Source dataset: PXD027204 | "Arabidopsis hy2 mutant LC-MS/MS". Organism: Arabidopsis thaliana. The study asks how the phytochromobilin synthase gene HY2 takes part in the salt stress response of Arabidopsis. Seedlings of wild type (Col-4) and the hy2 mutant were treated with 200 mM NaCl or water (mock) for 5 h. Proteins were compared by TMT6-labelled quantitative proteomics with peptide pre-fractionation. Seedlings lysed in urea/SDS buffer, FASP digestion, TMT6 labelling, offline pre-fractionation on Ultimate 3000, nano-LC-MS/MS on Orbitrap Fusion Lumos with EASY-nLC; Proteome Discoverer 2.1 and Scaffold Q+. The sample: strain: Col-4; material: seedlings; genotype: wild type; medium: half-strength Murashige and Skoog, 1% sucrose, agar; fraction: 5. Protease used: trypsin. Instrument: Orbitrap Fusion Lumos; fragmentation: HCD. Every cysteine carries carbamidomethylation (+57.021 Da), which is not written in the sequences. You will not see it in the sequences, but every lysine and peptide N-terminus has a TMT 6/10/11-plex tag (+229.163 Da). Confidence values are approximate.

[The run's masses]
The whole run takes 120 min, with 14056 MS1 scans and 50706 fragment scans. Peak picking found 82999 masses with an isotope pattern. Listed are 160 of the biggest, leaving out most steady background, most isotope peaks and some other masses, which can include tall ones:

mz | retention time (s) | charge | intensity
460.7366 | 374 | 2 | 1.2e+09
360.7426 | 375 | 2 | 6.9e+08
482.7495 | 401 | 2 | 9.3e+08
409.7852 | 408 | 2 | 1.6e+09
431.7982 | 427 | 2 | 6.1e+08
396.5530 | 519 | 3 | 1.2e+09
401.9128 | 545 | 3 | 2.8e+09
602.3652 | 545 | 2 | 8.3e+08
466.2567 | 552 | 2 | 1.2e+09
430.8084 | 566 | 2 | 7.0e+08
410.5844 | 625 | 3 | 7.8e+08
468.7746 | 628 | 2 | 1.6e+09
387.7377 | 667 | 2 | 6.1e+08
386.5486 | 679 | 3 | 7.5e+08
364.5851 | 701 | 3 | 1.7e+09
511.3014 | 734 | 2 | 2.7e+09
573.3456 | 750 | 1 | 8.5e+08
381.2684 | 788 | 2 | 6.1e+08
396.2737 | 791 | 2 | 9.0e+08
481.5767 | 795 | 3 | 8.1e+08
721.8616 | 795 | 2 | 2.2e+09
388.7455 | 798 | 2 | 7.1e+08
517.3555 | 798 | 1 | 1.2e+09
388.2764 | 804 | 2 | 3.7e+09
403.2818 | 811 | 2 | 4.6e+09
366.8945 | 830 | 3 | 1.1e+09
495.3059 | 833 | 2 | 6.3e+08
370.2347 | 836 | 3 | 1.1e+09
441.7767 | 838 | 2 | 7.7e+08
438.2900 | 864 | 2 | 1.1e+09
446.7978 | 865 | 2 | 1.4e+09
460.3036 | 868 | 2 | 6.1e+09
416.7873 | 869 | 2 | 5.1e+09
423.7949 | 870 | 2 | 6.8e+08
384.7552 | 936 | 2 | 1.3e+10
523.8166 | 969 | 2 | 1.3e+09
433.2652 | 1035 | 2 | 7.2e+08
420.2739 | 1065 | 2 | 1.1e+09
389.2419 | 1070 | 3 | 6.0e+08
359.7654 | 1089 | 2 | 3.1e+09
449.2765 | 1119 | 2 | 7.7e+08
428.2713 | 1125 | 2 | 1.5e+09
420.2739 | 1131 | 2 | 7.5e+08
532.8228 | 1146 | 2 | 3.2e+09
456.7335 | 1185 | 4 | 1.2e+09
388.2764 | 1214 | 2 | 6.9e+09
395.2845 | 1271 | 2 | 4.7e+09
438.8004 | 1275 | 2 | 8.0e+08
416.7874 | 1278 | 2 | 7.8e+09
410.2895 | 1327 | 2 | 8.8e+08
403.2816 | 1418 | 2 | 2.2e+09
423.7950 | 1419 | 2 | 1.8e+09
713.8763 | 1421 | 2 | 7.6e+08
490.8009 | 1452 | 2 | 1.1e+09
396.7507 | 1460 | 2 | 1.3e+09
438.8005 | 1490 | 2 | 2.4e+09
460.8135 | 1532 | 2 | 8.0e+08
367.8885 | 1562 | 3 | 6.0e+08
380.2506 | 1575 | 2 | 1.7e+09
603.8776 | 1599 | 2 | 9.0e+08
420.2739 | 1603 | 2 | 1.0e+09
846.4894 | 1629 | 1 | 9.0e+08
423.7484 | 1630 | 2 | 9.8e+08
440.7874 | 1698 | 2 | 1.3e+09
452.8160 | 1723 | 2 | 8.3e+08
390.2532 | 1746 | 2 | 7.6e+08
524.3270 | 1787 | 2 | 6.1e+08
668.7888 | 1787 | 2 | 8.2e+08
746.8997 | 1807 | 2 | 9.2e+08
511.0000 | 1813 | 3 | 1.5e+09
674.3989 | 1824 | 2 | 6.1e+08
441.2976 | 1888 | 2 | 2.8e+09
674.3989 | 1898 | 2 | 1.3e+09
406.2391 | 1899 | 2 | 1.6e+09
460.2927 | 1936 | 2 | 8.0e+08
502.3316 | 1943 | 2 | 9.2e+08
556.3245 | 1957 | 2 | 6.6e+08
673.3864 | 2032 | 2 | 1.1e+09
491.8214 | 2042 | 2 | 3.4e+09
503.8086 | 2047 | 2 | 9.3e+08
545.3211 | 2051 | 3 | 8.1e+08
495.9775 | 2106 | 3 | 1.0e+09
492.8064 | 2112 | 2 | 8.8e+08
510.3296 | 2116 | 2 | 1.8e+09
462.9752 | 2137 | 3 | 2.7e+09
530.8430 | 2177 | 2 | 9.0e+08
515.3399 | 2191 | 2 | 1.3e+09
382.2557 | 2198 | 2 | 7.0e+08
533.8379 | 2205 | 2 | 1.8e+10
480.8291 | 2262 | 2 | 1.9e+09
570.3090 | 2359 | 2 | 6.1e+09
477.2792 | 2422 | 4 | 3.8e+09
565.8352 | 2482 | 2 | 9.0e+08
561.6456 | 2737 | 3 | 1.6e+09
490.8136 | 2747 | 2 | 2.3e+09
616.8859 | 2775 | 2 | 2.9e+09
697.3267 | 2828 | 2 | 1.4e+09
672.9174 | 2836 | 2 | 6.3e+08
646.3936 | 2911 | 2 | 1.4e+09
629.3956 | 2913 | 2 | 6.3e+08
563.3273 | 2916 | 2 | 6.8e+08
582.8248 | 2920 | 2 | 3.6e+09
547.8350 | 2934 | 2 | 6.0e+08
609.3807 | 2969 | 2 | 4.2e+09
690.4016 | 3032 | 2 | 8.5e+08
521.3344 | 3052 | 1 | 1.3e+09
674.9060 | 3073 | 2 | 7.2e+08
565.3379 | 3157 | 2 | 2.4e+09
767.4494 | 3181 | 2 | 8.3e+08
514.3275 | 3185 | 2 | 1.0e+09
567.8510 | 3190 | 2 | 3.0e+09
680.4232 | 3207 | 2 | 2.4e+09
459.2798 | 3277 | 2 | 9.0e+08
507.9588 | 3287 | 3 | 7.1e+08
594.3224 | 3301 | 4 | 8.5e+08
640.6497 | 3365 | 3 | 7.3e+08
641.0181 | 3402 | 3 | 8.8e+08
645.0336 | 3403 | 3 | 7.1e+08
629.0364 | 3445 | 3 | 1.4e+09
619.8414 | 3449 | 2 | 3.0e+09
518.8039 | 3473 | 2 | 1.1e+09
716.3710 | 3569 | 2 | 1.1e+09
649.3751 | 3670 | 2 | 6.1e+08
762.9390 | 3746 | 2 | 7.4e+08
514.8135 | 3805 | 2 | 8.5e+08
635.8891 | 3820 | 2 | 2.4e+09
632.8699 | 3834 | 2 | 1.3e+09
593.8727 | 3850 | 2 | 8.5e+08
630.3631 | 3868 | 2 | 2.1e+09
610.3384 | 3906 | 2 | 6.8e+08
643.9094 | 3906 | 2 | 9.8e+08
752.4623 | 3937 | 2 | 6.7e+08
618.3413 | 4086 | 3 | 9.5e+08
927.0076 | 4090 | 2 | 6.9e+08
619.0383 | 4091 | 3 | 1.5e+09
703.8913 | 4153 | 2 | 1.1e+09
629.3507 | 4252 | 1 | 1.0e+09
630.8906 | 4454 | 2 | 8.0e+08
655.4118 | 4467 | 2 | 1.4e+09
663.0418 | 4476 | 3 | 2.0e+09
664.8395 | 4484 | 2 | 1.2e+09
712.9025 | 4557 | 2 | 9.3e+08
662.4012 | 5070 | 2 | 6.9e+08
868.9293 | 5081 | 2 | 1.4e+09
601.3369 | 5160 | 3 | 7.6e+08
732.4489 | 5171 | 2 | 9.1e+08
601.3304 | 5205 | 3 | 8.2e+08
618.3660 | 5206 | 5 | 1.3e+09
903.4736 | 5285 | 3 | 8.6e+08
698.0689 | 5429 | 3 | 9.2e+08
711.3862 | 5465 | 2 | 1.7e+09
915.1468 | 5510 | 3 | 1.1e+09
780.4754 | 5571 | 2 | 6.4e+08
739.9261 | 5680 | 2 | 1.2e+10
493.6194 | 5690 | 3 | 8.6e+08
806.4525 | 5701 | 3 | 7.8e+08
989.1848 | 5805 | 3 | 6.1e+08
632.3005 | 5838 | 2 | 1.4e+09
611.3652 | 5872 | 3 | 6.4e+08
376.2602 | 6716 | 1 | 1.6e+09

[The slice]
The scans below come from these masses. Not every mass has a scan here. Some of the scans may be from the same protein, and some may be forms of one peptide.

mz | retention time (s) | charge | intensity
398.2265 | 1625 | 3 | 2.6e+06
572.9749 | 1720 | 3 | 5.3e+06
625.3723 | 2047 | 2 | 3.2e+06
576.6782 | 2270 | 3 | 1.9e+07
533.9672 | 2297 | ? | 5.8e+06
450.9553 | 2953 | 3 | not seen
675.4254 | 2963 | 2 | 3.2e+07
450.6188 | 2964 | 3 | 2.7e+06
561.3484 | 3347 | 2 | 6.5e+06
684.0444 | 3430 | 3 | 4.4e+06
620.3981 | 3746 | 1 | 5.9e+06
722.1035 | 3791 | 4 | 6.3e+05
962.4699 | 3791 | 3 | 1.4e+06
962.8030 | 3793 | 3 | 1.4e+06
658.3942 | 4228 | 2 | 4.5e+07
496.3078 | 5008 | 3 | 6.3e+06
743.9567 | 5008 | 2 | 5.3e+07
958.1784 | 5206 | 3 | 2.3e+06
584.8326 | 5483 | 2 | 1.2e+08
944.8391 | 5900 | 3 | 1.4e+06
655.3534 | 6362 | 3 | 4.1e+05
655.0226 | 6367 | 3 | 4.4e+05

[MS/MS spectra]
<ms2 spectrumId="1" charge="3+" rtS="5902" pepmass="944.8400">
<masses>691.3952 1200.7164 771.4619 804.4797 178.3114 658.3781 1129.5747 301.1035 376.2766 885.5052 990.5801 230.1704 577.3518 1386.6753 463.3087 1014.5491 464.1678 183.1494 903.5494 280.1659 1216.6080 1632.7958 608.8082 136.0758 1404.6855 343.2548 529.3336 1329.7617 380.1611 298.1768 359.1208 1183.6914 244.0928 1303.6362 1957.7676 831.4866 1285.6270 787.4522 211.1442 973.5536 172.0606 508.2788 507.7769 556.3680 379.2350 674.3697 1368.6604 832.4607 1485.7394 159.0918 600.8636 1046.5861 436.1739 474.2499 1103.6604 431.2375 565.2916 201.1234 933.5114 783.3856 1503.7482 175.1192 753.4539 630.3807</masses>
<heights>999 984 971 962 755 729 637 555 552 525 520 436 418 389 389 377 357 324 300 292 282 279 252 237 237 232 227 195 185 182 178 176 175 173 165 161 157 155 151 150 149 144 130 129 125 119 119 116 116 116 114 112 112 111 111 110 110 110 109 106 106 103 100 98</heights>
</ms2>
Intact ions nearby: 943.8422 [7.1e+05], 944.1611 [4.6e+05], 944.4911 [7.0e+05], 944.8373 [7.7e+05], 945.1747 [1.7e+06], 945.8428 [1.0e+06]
Sequence: LWEINEDSSTVEPISVLNNSK (confident, 99%)
Source protein: Protein TRANSPARENT TESTA GLABRA 1 (TTG1, Q9XGN1)
Labelled peaks: {"159.09": "imm. W", "183.15": "internal PI-CO", "201.12": "internal TV", "211.14": "internal PI", "230.17": "whole tag", "244.09": "internal NE", "280.17": "internal PIS-H2O", "298.18": "internal PIS", "343.25": "b1", "359.12": "internal NED", "376.28": "y1", "463.31": "y2", "529.33": "b2", "577.35": "y3", "600.86": "y9²⁺", "630.38": "a3", "658.38": "b3", "674.37": "y4-NH3", "691.40": "y4", "753.45": "b4-H2O", "771.46": "b4", "787.45": "y5-NH3", "804.48": "y5", "885.51": "b5", "903.55": "y6", "973.55": "y7-NH3", "990.58": "y7", "1014.55": "b6", "1103.66": "y8", "1129.57": "b7", "1183.69": "y9-NH3", "1200.72": "y9", "1216.61": "b8", "1285.63": "b9-H2O", "1303.64": "b9", "1329.76": "y10", "1386.68": "b10-H2O", "1404.69": "b10", "1485.74": "b11-H2O", "1503.75": "b11", "1632.80": "b12"}

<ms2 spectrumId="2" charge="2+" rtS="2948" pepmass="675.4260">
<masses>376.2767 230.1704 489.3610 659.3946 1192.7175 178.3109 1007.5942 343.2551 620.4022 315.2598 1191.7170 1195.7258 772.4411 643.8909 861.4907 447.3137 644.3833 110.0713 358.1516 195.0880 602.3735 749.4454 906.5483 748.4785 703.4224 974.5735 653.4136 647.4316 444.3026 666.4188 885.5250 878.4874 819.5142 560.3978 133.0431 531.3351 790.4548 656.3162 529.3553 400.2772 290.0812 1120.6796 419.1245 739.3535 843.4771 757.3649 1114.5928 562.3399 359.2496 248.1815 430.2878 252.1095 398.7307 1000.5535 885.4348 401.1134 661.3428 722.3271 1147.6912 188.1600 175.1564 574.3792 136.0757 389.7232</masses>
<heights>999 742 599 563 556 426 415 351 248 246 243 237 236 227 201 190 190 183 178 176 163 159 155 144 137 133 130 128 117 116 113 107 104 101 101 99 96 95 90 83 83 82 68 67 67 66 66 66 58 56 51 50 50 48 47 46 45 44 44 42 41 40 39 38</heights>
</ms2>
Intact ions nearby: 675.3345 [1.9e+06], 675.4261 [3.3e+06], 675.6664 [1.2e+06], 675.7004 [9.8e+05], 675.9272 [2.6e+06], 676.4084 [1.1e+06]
Sequence: ITSATSAIK (confident, 99%)
Source protein: ATPase GET3B (GET3B, A1L4Y1)
Labelled peaks: {"230.17": "whole tag", "315.26": "a1", "343.26": "b1", "359.25": "y1-NH3", "376.28": "y1", "444.30": "b2", "489.36": "y2", "531.34": "b3", "560.40": "y3", "574.38": "a4", "602.37": "b4", "647.43": "y4", "666.42": "p-H2O²⁺", "703.42": "b5", "748.48": "y5", "772.44": "b6-H2O", "790.45": "b6", "819.51": "y6", "843.48": "b7-H2O", "861.49": "b7", "906.55": "y7", "974.57": "b8", "1007.59": "y8"}

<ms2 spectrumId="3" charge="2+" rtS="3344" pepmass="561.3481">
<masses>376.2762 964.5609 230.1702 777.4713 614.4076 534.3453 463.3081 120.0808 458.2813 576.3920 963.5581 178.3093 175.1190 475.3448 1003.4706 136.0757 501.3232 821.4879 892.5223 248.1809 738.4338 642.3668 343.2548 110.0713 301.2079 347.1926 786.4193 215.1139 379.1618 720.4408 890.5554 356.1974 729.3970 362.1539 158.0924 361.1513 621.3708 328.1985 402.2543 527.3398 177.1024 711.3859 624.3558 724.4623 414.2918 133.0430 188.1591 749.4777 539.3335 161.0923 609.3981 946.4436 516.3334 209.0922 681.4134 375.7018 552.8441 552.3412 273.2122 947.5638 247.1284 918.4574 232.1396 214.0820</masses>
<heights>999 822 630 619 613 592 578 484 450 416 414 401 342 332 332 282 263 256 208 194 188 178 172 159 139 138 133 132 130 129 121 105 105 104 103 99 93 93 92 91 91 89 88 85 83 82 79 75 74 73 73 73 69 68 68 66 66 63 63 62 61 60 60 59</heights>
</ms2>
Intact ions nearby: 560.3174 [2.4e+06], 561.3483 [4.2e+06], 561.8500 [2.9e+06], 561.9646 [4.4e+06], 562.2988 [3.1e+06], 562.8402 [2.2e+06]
Sequence: ATVLYIGR (confident, 99%)
Source protein: AT5g04600/T32M21_200 (T32M21_200, Q9LZ65)
Labelled peaks: {"136.08": "imm. Y", "158.09": "y1-NH3", "175.12": "y1", "215.11": "y2-NH3", "230.17": "whole tag", "232.14": "y2", "273.21": "a1", "301.21": "b1", "328.20": "y3-NH3", "402.25": "b2", "501.32": "b3", "552.34": "p-H2O²⁺", "552.84": "p-H2O²⁺ M+1", "614.41": "b4", "621.37": "y5", "720.44": "y6", "749.48": "a5", "777.47": "b5", "821.49": "y7", "890.56": "b6"}
Apparently also in the isolation window: LDPSSGCGFASK (3+), giving y1 376.28, b2 458.28, y2 463.31, y3 534.35, b4 642.37, y4 681.41, b5 729.40, y5 738.43, b6 786.42, b7 946.44, b8 1003.47

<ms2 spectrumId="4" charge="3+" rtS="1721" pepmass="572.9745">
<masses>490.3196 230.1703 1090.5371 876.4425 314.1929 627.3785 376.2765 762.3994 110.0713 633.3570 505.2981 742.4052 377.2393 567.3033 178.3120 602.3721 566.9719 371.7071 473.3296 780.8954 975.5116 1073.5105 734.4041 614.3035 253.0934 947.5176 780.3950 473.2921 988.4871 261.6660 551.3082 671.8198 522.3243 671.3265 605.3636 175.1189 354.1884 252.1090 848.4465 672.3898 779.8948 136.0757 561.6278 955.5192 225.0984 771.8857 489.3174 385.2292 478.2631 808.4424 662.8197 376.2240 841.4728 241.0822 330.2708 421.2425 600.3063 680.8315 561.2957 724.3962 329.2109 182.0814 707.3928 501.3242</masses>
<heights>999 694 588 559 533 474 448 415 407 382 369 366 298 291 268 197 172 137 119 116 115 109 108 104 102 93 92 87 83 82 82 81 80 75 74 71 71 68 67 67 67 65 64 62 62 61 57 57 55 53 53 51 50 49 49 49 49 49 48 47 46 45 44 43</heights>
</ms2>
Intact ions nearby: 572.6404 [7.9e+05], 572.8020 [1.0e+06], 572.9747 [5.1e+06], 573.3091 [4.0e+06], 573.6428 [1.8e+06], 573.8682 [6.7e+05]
Sequence: FQQENVDHNK (confident, 99%)
Source protein: Probable aldo-keto reductase 2 (AGD2, Q84M96)
Labelled peaks: {"110.07": "imm. H", "225.10": "internal DH-CO", "230.17": "whole tag", "252.11": "internal HN", "253.09": "internal DH", "314.19": "y3²⁺", "371.71": "y4²⁺", "376.28": "y1", "377.24": "b1", "421.24": "y5²⁺", "473.29": "y2-NH3", "478.26": "y6²⁺", "490.32": "y2", "505.30": "b2", "566.97": "p-H2O³⁺", "567.30": "p-NH3³⁺", "605.36": "a3", "614.30": "b8²⁺", "627.38": "y3", "633.36": "b3", "671.33": "b9²⁺", "724.40": "y4-H2O", "734.40": "a4", "742.41": "y4", "762.40": "b4", "841.47": "y5", "848.45": "a5", "876.44": "b5", "947.52": "a6", "955.52": "y6", "975.51": "b6", "1073.51": "b7-NH3", "1090.54": "b7"}

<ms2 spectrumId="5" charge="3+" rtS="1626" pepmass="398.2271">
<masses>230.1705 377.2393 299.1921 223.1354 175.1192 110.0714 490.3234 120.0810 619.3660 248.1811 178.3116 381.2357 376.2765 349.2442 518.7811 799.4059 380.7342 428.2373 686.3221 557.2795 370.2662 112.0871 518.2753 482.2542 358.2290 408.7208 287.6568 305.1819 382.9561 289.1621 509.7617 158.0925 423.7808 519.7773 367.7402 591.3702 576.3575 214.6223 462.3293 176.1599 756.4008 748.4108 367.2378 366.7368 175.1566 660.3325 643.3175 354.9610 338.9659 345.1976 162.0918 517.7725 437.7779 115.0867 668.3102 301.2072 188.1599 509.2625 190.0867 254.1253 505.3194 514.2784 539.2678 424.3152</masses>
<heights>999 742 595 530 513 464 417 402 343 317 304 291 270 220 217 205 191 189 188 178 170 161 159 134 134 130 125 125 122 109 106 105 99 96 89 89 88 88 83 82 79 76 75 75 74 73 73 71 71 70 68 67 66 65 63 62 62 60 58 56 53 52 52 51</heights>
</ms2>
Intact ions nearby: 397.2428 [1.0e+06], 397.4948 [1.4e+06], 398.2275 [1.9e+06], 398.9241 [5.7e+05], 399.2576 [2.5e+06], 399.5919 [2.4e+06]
Sequence: FLEENRR (confident, 99%)
Source protein: Uridine 5'-monophosphate synthase (PYRE-F, Q42586)
Labelled peaks: {"112.09": "imm. R-NH3", "120.08": "imm. F", "158.09": "y1-NH3", "175.12": "y1", "214.62": "y3-NH3²⁺", "223.14": "y3²⁺", "230.17": "whole tag", "287.66": "y4²⁺", "349.24": "a1", "377.24": "b1", "408.72": "y6²⁺", "428.24": "y3-NH3", "462.33": "a2", "490.32": "b2", "557.28": "y4-NH3", "591.37": "a3", "619.37": "b3", "686.32": "y5-NH3", "748.41": "b4", "799.41": "y6-NH3"}

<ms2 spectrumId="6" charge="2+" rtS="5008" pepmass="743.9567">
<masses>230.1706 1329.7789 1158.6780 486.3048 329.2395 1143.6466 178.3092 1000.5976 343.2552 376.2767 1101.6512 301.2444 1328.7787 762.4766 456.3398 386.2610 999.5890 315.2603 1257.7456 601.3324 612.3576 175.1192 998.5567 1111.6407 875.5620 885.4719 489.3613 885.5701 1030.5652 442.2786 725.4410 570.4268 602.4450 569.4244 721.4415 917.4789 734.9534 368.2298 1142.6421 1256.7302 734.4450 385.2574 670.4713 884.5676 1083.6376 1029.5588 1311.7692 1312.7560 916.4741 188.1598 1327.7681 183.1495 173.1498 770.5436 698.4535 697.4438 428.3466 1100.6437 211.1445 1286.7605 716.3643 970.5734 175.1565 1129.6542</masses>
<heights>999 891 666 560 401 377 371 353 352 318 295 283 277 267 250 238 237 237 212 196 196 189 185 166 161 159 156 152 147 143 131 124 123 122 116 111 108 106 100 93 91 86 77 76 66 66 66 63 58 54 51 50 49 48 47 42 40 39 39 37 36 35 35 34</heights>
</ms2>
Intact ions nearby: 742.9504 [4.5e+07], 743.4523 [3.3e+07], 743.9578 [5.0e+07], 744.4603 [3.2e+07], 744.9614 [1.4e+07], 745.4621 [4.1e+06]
Sequence: VGPEICLLK (confident, 99%)
Source protein: Uridine 5'-monophosphate synthase (PYRE-F, Q42586)
Labelled peaks: {"230.17": "whole tag", "301.24": "a1", "329.24": "b1", "376.28": "y1", "386.26": "b2", "489.36": "y2", "602.45": "y3", "612.36": "b4", "697.44": "a5", "725.44": "b5", "734.95": "p-H2O²⁺", "762.48": "y4", "875.56": "y5", "885.47": "b6", "998.56": "b7", "1083.64": "y7-H2O", "1101.65": "y7", "1111.64": "b8", "1158.68": "y8"}
Apparently also in the isolation window: IILTVDDTPIR (2+), giving y1 175.12, y3 385.26, b2 456.34, y4 486.30, b3 569.42, y5 601.33, b4 670.47, y6 716.36, b6 884.57, y8 916.47, b7 999.59, y9 1029.56, b8 1100.64, y10 1142.64

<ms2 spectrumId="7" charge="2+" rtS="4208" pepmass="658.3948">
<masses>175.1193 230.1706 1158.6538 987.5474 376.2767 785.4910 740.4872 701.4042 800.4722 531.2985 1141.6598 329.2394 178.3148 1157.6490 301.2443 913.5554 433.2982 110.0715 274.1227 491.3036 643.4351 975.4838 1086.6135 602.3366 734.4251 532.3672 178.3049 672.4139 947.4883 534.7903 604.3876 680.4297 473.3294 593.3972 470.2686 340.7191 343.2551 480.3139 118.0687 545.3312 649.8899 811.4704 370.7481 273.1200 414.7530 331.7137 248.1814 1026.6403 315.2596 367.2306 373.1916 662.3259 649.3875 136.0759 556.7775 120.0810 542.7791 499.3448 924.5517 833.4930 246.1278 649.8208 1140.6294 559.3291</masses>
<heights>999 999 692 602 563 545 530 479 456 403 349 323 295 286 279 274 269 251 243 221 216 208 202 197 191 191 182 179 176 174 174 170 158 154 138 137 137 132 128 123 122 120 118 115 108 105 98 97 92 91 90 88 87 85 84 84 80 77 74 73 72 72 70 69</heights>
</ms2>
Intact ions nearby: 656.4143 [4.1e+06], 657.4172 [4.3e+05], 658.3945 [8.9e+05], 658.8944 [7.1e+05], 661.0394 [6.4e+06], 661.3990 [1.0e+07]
Sequence: VSDAVVLIDR (confident, 99%)
Source protein: Uridine 5'-monophosphate synthase (PYRE-F, Q42586) (or a close relative)
Labelled peaks: {"175.12": "y1", "230.17": "whole tag", "273.12": "y2-NH3", "301.24": "a1", "329.24": "b1", "531.30": "b3", "602.34": "b4", "649.39": "p-H2O²⁺", "649.89": "p-H2O²⁺ M+1", "701.40": "b5", "785.49": "y7", "800.47": "b6", "913.56": "b7", "987.55": "y9", "1026.64": "b8", "1141.66": "b9"}

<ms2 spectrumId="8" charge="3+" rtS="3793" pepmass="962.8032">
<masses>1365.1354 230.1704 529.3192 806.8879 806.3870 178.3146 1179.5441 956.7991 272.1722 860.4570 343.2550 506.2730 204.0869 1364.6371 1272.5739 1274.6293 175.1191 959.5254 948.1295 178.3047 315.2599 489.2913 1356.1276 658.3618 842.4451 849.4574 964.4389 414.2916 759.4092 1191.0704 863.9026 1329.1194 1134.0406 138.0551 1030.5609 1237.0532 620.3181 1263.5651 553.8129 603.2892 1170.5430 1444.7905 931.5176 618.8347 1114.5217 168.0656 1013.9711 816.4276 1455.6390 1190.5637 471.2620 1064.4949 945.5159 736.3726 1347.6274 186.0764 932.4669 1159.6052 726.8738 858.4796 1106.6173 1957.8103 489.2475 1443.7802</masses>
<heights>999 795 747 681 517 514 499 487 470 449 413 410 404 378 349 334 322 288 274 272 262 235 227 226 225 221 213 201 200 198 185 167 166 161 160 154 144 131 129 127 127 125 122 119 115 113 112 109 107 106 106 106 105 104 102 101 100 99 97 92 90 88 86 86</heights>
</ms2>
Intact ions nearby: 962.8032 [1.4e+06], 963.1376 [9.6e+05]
Sequence: LADETTVAEDCSEEEKNPSFR isolated at M+1 (confident, 99%)
Source protein: Deoxyhypusine synthase (DHS, Q9FI94)
Labelled peaks: {"175.12": "y1", "230.17": "whole tag", "315.26": "a1", "343.26": "b1", "414.29": "b2", "489.25": "y4-NH3", "489.29": "y6²⁺", "506.27": "y4", "529.32": "b3", "553.81": "y7²⁺", "603.29": "y5-NH3", "620.32": "y5", "658.36": "b4", "759.41": "b5", "806.39": "y11²⁺", "806.89": "y11²⁺ M+1", "842.45": "b6-H2O", "860.46": "b6", "863.90": "y12²⁺", "956.80": "p-NH3³⁺", "959.53": "b7", "1030.56": "b8", "1106.62": "y7", "1114.52": "y17²⁺", "1159.61": "b9", "1190.56": "b17²⁺", "1191.07": "b17²⁺ M+1", "1263.57": "y20-NH3²⁺", "1274.63": "b10", "1347.63": "b20-NH3²⁺"}

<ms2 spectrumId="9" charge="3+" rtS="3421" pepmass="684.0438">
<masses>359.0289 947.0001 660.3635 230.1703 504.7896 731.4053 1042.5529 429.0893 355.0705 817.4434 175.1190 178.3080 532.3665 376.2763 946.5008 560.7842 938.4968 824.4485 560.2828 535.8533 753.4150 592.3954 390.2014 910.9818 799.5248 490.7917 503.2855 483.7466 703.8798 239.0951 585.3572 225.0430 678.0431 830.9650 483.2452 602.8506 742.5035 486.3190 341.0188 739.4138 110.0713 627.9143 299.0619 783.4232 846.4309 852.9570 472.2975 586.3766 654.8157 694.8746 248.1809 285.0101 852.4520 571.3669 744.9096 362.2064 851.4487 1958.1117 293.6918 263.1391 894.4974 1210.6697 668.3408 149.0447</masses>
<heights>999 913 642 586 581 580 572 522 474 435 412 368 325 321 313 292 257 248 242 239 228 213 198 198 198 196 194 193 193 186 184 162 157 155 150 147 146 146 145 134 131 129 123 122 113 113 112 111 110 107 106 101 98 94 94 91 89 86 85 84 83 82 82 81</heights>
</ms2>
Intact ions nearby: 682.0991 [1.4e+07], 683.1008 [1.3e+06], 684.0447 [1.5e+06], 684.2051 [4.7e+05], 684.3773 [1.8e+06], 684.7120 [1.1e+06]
Sequence: CNFKPVDSVQIER (confident, 99%)
Source protein: AT5g04600/T32M21_200 (T32M21_200, Q9LZ65)
Labelled peaks: {"175.12": "y1", "230.17": "whole tag", "362.21": "a1", "390.20": "b1", "504.79": "b4²⁺", "602.85": "b6²⁺", "660.36": "b7²⁺", "678.04": "p-H2O³⁺", "694.87": "b8-H2O²⁺", "703.88": "b8²⁺", "731.41": "y6", "753.42": "b9²⁺", "817.44": "b10²⁺", "830.97": "y12²⁺", "846.43": "y7", "1042.55": "y9"}

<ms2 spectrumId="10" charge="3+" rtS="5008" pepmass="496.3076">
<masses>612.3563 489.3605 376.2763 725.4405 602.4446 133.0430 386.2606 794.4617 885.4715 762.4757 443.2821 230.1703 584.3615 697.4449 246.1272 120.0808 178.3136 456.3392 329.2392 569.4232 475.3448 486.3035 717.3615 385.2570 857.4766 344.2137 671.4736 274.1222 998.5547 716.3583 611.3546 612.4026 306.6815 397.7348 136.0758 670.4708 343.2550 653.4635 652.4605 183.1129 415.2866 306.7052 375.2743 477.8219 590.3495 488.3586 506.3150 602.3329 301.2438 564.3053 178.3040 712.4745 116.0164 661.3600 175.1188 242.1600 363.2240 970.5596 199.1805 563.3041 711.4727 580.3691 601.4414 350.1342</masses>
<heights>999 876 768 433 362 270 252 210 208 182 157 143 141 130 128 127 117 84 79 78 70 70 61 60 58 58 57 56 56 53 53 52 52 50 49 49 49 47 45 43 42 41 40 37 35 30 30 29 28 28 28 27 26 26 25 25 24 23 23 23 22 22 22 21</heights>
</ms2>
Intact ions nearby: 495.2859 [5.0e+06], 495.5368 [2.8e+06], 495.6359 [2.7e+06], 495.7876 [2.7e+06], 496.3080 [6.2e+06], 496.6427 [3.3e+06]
Same neutral mass as scan 6, in a different charge state and at about the same time. Recurring here: that scan's b4, b5, b6, b7, y1, y2, y3 and y4.
Sequence: VGPEICLLK (confident, 99%)
Source protein: Uridine 5'-monophosphate synthase (PYRE-F, Q42586)
Labelled peaks: {"133.04": "imm. C(cam)", "230.17": "whole tag", "246.13": "internal IC-CO", "274.12": "internal IC", "301.24": "a1", "329.24": "b1", "376.28": "y1", "386.26": "b2", "489.36": "y2", "584.36": "a4", "602.44": "y3", "612.36": "b4", "697.44": "a5", "725.44": "b5", "762.48": "y4", "857.48": "a6", "885.47": "b6", "970.56": "a7", "998.55": "b7"}
Apparently also in the isolation window: IILTVDDTPIR (3+), giving y1 175.12, y3 385.26, b2 456.34, y4 486.30, b3 569.42, b4 670.47, y6 716.36

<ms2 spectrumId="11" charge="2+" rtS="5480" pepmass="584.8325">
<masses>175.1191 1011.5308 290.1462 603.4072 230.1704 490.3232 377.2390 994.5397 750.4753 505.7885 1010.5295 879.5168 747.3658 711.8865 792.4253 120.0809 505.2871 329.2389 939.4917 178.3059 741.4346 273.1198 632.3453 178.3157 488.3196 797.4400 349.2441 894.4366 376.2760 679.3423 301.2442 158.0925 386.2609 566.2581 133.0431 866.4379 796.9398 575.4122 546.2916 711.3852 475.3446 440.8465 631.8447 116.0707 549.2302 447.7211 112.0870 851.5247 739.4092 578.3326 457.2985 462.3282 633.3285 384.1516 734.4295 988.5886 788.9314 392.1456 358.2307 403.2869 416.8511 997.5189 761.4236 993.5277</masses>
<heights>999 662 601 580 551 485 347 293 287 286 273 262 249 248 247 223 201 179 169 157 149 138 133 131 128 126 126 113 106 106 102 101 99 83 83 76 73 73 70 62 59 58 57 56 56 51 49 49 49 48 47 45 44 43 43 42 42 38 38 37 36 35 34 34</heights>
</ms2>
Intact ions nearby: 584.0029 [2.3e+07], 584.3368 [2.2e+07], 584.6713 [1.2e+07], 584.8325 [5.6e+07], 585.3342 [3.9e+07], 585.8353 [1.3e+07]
Sequence: FLIFEDR (confident, 99%)
Source protein: Uridine 5'-monophosphate synthase (PYRE-F, Q42586)
Labelled peaks: {"112.09": "imm. R-NH3", "120.08": "imm. F", "158.09": "y1-NH3", "175.12": "y1", "230.17": "whole tag", "273.12": "y2-NH3", "290.15": "y2", "349.24": "a1", "377.24": "b1", "392.15": "internal FED", "462.33": "a2", "490.32": "b2", "549.23": "y4-NH3", "566.26": "y4", "575.41": "a3", "603.41": "b3", "679.34": "y5", "750.48": "b4", "792.43": "y6", "851.52": "a5", "879.52": "b5", "994.54": "b6"}

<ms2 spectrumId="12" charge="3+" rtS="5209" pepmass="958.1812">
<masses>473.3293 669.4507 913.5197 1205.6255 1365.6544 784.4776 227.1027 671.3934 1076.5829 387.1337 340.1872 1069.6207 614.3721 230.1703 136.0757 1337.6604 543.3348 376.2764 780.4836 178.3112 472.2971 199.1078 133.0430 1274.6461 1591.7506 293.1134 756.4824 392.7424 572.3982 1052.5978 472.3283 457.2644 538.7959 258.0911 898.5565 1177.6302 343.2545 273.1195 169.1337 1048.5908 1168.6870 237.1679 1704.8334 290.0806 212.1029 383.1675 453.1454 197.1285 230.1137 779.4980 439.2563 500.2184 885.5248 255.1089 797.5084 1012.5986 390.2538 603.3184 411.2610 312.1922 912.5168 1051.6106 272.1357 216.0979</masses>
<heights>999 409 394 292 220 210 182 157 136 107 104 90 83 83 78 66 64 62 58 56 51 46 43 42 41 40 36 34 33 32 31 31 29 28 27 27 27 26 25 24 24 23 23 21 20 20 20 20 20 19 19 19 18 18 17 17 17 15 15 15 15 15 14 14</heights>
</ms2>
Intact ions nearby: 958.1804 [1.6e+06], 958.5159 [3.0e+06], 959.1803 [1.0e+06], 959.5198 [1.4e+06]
Sequence: IEAAGIEYECPELVGNTQPVPK (confident, 99%)
Source protein: AT5g04600/T32M21_200 (T32M21_200, Q9LZ65)
Labelled peaks: {"133.04": "imm. C(cam)", "136.08": "imm. Y", "169.13": "internal PV-CO", "197.13": "internal PV", "199.11": "internal PE-CO", "212.10": "internal TQ-H2O", "216.10": "internal NT", "227.10": "internal PE", "230.11": "internal TQ", "230.17": "whole tag", "237.17": "y2²⁺", "255.11": "internal GNT-H2O", "258.09": "internal CP", "273.12": "internal GNT", "290.08": "internal EC", "293.11": "internal EY", "340.19": "internal PEL", "343.25": "b1", "376.28": "y1", "387.13": "internal ECP", "439.26": "internal PELV", "453.15": "internal YEC", "472.30": "b2", "473.33": "y2", "500.22": "internal CPEL", "543.33": "b3", "572.40": "y3", "614.37": "b4", "669.45": "y4", "671.39": "b5", "756.48": "a6", "780.48": "y5-NH3", "784.48": "b6", "797.51": "y5", "885.52": "a7", "898.56": "y6", "913.52": "b7", "1012.60": "y7", "1048.59": "a8", "1051.61": "y8-H2O", "1052.60": "y8-NH3", "1069.62": "y8", "1076.58": "b8", "1168.69": "y9", "1177.63": "a9", "1205.63": "b9", "1337.66": "a10", "1365.65": "b10", "1591.75": "b12", "1704.83": "b13"}

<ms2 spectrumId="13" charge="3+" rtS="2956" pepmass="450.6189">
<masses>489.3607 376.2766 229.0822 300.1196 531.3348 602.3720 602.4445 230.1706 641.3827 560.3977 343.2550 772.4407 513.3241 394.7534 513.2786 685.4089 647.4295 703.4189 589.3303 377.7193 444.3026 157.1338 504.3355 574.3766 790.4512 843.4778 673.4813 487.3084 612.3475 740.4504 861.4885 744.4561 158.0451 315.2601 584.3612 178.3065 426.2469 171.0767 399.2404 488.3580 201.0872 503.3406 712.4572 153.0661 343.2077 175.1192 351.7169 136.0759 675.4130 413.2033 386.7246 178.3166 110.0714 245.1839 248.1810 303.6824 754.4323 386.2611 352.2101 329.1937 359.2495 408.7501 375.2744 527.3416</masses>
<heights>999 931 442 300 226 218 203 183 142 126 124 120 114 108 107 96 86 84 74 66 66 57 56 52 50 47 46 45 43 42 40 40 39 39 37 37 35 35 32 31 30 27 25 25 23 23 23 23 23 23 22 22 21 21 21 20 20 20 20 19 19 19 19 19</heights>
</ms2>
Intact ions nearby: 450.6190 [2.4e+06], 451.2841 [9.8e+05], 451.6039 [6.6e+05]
The same neutral mass as scan 2, in a different charge state and at about the same time. Shared peaks include scan 2's b4, b5, b6, b7, y1, y2, y3 and y4.
Sequence: ITSATSAIK (confident, 99%)
Source protein: ATPase GET3B (GET3B, A1L4Y1)
Labelled peaks: {"230.17": "whole tag", "245.18": "y2²⁺", "315.26": "a1", "343.26": "b1", "359.25": "y1-NH3", "376.28": "y1", "444.30": "b2", "489.36": "y2", "503.34": "a3", "513.32": "b3-H2O", "531.33": "b3", "560.40": "y3", "574.38": "a4", "584.36": "b4-H2O", "602.37": "b4", "647.43": "y4", "685.41": "b5-H2O", "703.42": "b5", "772.44": "b6-H2O", "790.45": "b6", "843.48": "b7-H2O", "861.49": "b7"}

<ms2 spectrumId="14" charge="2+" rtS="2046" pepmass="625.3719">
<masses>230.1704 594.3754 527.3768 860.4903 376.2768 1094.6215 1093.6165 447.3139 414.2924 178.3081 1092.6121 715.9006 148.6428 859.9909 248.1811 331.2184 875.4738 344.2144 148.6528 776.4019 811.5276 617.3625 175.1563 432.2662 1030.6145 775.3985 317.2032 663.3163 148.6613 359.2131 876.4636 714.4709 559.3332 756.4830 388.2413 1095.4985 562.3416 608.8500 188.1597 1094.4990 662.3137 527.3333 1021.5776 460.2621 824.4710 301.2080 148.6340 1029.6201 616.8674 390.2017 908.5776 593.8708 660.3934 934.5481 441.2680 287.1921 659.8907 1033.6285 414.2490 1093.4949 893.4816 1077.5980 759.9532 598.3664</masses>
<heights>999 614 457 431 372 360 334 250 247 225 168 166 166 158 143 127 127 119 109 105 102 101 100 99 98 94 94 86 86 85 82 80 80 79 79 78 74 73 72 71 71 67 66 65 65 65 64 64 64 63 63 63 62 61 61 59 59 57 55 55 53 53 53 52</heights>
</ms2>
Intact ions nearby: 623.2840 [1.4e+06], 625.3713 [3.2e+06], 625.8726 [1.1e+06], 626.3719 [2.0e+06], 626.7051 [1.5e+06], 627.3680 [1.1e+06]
Sequence: SACNLVK (tentative, 55%); anything else (tentative, 45%)
Source protein: DNA-repair protein XRCC1 (XRCC1, Q24JK4), if the peptide is right
Labelled peaks: {"230.17": "whole tag", "317.20": "b1", "376.28": "y1", "388.24": "b2", "662.31": "b4", "775.40": "b5"}

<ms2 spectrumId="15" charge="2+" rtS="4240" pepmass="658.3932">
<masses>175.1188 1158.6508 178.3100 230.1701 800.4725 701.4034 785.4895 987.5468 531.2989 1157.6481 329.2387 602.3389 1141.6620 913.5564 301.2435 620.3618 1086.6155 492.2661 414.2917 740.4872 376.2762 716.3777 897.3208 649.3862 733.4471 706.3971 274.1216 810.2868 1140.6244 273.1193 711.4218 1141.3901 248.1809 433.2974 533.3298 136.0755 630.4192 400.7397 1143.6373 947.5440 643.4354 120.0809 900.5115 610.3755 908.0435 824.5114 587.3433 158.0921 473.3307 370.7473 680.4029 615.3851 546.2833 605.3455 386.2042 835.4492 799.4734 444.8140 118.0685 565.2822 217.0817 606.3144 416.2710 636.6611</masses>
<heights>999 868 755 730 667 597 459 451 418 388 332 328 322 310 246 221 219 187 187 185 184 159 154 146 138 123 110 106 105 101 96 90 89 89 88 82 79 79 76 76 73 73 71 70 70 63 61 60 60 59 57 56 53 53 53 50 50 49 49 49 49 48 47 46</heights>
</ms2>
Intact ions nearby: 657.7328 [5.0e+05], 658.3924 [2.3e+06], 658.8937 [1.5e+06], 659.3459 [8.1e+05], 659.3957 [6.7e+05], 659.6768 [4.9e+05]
Same precursor as scan 7. Recurring here: scan 7's b4, b5, b6, b7, b9, y1, y7 and y9.
Sequence: VSDAVVLIDR (confident, 99%)
Source protein: Uridine 5'-monophosphate synthase (PYRE-F, Q42586) (or a close relative)
Labelled peaks: {"158.09": "y1-NH3", "175.12": "y1", "230.17": "whole tag", "273.12": "y2-NH3", "301.24": "a1", "329.24": "b1", "386.20": "y3-NH3", "416.27": "b2", "531.30": "b3", "602.34": "b4", "615.39": "y5", "649.39": "p-H2O²⁺", "701.40": "b5", "785.49": "y7", "800.47": "b6", "900.51": "y8", "913.56": "b7", "987.55": "y9", "1141.66": "b9"}

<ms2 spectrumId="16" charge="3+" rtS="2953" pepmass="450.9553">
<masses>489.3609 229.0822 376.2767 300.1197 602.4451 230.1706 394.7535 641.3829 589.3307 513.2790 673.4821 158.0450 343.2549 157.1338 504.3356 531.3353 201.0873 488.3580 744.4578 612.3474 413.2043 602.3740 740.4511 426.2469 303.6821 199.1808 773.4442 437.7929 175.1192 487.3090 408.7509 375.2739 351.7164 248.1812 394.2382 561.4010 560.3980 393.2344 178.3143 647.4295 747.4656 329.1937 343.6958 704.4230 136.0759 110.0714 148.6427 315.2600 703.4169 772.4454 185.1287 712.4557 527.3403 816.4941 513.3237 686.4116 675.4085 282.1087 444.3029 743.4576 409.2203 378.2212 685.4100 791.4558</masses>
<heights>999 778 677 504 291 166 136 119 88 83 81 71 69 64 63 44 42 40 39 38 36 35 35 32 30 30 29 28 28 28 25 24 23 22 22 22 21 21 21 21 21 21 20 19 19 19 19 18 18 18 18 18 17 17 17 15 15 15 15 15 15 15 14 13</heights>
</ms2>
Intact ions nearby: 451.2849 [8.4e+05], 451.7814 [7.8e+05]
Sequence: ITSATSAIK isolated at M+1 (confident, 99%)
Source protein: ATPase GET3B (GET3B, A1L4Y1)
Labelled peaks: {"230.17": "whole tag", "315.26": "a1", "343.25": "b1", "376.28": "y1", "444.30": "b2", "489.36": "y2", "513.32": "b3-H2O", "531.34": "b3", "560.40": "y3", "561.40": "y3 M+1", "602.37": "b4", "647.43": "y4", "685.41": "b5-H2O", "686.41": "b5-H2O M+1", "703.42": "b5", "704.42": "b5 M+1", "772.45": "b6-H2O", "773.44": "b6-H2O M+1"}

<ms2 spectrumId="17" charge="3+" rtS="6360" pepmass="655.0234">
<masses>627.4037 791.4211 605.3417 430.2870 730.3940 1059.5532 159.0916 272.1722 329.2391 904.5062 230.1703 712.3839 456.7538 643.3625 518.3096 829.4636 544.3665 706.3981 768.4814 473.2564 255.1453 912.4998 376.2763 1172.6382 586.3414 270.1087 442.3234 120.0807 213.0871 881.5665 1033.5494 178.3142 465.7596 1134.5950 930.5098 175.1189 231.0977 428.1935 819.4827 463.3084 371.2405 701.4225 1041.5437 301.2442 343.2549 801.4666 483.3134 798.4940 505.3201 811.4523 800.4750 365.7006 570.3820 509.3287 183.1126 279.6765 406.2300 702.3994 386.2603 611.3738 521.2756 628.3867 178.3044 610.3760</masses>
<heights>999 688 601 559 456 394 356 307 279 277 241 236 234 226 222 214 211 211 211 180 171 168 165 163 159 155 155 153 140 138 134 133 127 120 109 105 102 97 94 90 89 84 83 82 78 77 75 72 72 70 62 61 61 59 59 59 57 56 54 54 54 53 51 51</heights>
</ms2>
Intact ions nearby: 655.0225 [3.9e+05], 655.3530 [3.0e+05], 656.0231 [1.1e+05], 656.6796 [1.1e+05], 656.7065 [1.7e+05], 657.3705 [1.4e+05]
Sequence: QDIGSVTELWSFVPR (confident, 99%)
Source protein: DNA-repair protein XRCC1 (XRCC1, Q24JK4)
Labelled peaks: {"120.08": "imm. F", "159.09": "imm. W", "175.12": "y1", "213.09": "internal TE-H2O", "230.17": "whole tag", "231.10": "internal TE", "255.15": "y2-NH3", "272.17": "y2", "371.24": "y3", "473.26": "b2", "518.31": "y4", "586.34": "b3", "605.34": "y5", "643.36": "b4", "702.40": "a5", "712.38": "b5-H2O", "730.39": "b5", "791.42": "y6", "801.47": "a6", "811.45": "b6-H2O", "829.46": "b6", "904.51": "y7", "912.50": "b7-H2O", "930.51": "b7", "1033.55": "y8", "1041.54": "b8-H2O", "1059.55": "b8", "1134.60": "y9", "1172.64": "b9"}

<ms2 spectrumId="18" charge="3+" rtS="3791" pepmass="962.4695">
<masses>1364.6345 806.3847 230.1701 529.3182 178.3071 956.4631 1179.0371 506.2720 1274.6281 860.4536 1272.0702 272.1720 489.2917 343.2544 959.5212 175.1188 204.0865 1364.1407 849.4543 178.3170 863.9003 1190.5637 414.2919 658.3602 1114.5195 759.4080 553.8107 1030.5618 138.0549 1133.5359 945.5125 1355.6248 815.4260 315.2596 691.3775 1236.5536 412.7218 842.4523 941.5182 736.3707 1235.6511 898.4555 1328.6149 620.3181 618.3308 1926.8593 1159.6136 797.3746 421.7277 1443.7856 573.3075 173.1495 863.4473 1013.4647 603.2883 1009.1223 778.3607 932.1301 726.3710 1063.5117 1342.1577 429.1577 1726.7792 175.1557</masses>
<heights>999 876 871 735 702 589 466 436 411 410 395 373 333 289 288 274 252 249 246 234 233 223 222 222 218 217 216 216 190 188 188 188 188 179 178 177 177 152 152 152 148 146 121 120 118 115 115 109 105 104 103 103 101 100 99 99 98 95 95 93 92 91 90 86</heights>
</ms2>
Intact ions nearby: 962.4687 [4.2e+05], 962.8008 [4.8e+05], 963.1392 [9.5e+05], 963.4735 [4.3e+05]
Sequence: LADETTVAEDCSEEEKNPSFR (confident, 99%)
Source protein: Deoxyhypusine synthase (DHS, Q9FI94)
Labelled peaks: {"175.12": "y1", "230.17": "whole tag", "315.26": "a1", "343.25": "b1", "414.29": "b2", "489.29": "y6²⁺", "506.27": "y4", "529.32": "b3", "553.81": "y7²⁺", "603.29": "y5-NH3", "618.33": "y8²⁺", "620.32": "y5", "658.36": "b4", "726.37": "y10²⁺", "759.41": "b5", "797.37": "y11-H2O²⁺", "806.38": "y11²⁺", "842.45": "b6-H2O", "860.45": "b6", "863.90": "y12²⁺", "941.52": "b7-H2O", "956.46": "p-H2O³⁺", "959.52": "b7", "1013.46": "y15²⁺", "1030.56": "b8", "1114.52": "y17²⁺", "1133.54": "b16²⁺", "1159.61": "b9", "1179.04": "y18²⁺", "1190.56": "b17²⁺", "1235.65": "y8", "1236.55": "y19²⁺", "1272.07": "y20²⁺", "1274.63": "b10", "1726.78": "y12", "1926.86": "y14"}

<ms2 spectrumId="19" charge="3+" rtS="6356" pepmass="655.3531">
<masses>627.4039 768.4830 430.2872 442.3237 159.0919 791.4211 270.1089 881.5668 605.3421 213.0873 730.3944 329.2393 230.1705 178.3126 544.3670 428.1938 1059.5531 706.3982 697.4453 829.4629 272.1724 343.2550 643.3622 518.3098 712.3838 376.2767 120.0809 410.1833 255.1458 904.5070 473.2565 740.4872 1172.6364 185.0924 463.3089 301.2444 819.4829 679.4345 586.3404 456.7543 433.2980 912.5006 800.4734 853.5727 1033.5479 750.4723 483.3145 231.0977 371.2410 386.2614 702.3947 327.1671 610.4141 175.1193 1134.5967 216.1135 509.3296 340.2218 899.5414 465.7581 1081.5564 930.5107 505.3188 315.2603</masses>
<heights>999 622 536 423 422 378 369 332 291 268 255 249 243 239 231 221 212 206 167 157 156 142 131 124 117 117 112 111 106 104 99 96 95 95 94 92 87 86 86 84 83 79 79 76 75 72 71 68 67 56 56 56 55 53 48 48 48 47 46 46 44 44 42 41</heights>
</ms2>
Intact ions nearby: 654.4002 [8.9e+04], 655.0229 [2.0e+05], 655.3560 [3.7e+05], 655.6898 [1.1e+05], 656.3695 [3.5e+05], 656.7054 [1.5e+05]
Sequence: QDIGSVTELWSFVPR isolated at M+1 (fairly confident, 90%)
Source protein: DNA-repair protein XRCC1 (XRCC1, Q24JK4)
Labelled peaks: {"120.08": "imm. F", "159.09": "imm. W", "175.12": "y1", "230.17": "whole tag", "255.15": "y2-NH3", "272.17": "y2", "371.24": "y3", "473.26": "b2", "518.31": "y4", "586.34": "b3", "605.34": "y5", "643.36": "b4", "702.39": "a5", "712.38": "b5-H2O", "730.39": "b5", "791.42": "y6", "829.46": "b6", "904.51": "y7", "912.50": "b7-H2O", "930.51": "b7", "1033.55": "y8", "1059.55": "b8", "1134.60": "y9", "1172.64": "b9"}

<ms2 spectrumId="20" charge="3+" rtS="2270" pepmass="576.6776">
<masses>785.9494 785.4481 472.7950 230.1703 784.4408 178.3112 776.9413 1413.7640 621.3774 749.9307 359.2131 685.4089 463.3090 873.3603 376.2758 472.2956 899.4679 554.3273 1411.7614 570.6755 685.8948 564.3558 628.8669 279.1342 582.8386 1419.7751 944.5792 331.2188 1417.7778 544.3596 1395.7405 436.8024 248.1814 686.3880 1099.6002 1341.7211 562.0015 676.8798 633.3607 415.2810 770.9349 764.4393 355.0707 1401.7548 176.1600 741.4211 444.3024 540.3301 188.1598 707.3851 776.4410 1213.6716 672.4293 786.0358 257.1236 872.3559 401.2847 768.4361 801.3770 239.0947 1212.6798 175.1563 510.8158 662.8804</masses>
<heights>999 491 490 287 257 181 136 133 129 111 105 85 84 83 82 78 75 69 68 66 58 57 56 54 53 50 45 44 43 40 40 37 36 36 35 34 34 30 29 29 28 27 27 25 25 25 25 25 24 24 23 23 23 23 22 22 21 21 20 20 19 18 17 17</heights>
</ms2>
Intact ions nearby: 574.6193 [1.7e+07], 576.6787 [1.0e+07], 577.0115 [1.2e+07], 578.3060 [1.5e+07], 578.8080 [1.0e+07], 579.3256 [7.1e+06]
Sequence: EIKDYGTSK (confident, 99%)
Source protein: Uridine 5'-monophosphate synthase (PYRE-F, Q42586)
Labelled peaks: {"230.17": "whole tag", "331.22": "a1", "359.21": "b1", "376.28": "y1", "415.28": "b3²⁺", "444.30": "a2", "463.31": "y2", "472.30": "b2", "472.80": "b4²⁺", "554.33": "b5²⁺", "564.36": "y3", "570.68": "p-H2O³⁺", "582.84": "b6²⁺", "621.38": "y4", "628.87": "y7²⁺", "633.36": "b7²⁺", "676.88": "b8²⁺", "685.41": "y8²⁺", "784.44": "y5", "899.47": "y6", "944.58": "b4"}

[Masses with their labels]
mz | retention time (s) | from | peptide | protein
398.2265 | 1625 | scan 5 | FLEENRR | PYRE-F
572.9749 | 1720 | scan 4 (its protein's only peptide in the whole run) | FQQENVDHNK | AGD2 (rests on one peptide)
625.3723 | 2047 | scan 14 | SACNLVK (uncertain) | XRCC1, if the peptide is right
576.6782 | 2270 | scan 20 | EIKDYGTSK | PYRE-F
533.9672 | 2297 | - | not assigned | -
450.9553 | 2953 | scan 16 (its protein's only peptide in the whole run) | ITSATSAIK isolated at M+1 | GET3B (rests on one peptide)
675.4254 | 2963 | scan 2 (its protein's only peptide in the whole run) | ITSATSAIK | GET3B (rests on one peptide)
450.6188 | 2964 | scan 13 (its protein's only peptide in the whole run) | ITSATSAIK | GET3B (rests on one peptide)
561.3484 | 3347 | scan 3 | ATVLYIGR | AT5g04600/T32M21_200 (Q9LZ65)
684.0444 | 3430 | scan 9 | CNFKPVDSVQIER | AT5g04600/T32M21_200 (Q9LZ65)
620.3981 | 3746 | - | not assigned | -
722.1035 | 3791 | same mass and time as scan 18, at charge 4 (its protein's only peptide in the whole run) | LADETTVAEDCSEEEKNPSFR | DHS (rests on one peptide)
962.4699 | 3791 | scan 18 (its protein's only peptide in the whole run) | LADETTVAEDCSEEEKNPSFR | DHS (rests on one peptide)
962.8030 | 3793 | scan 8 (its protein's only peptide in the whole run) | LADETTVAEDCSEEEKNPSFR isolated at M+1 | DHS (rests on one peptide)
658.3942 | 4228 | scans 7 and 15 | VSDAVVLIDR | PYRE-F (or a close relative)
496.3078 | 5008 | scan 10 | VGPEICLLK | PYRE-F
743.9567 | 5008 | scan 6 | VGPEICLLK | PYRE-F
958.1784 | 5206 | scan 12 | IEAAGIEYECPELVGNTQPVPK | AT5g04600/T32M21_200 (Q9LZ65)
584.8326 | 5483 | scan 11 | FLIFEDR | PYRE-F
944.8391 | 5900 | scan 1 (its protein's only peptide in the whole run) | LWEINEDSSTVEPISVLNNSK | TTG1 (rests on one peptide)
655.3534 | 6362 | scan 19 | QDIGSVTELWSFVPR isolated at M+1 | XRCC1
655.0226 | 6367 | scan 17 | QDIGSVTELWSFVPR | XRCC1

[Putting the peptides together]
- Scans 3, 9 and 12: 3 peptides of AT5g04600/T32M21_200 (T32M21_200, Q9LZ65). These scans cover residues 59-66, 151-163 and 193-214 of its 222 residues.
- Scans 5, 6, 7, 10, 11, 15 and 20: 5 peptides of Uridine 5'-monophosphate synthase (PYRE-F, Q42586). These scans cover residues 94-102, 141-150, 195-201, 264-272 and 298-304 of its 476 residues. 1 of the peptides could also come from a close relative.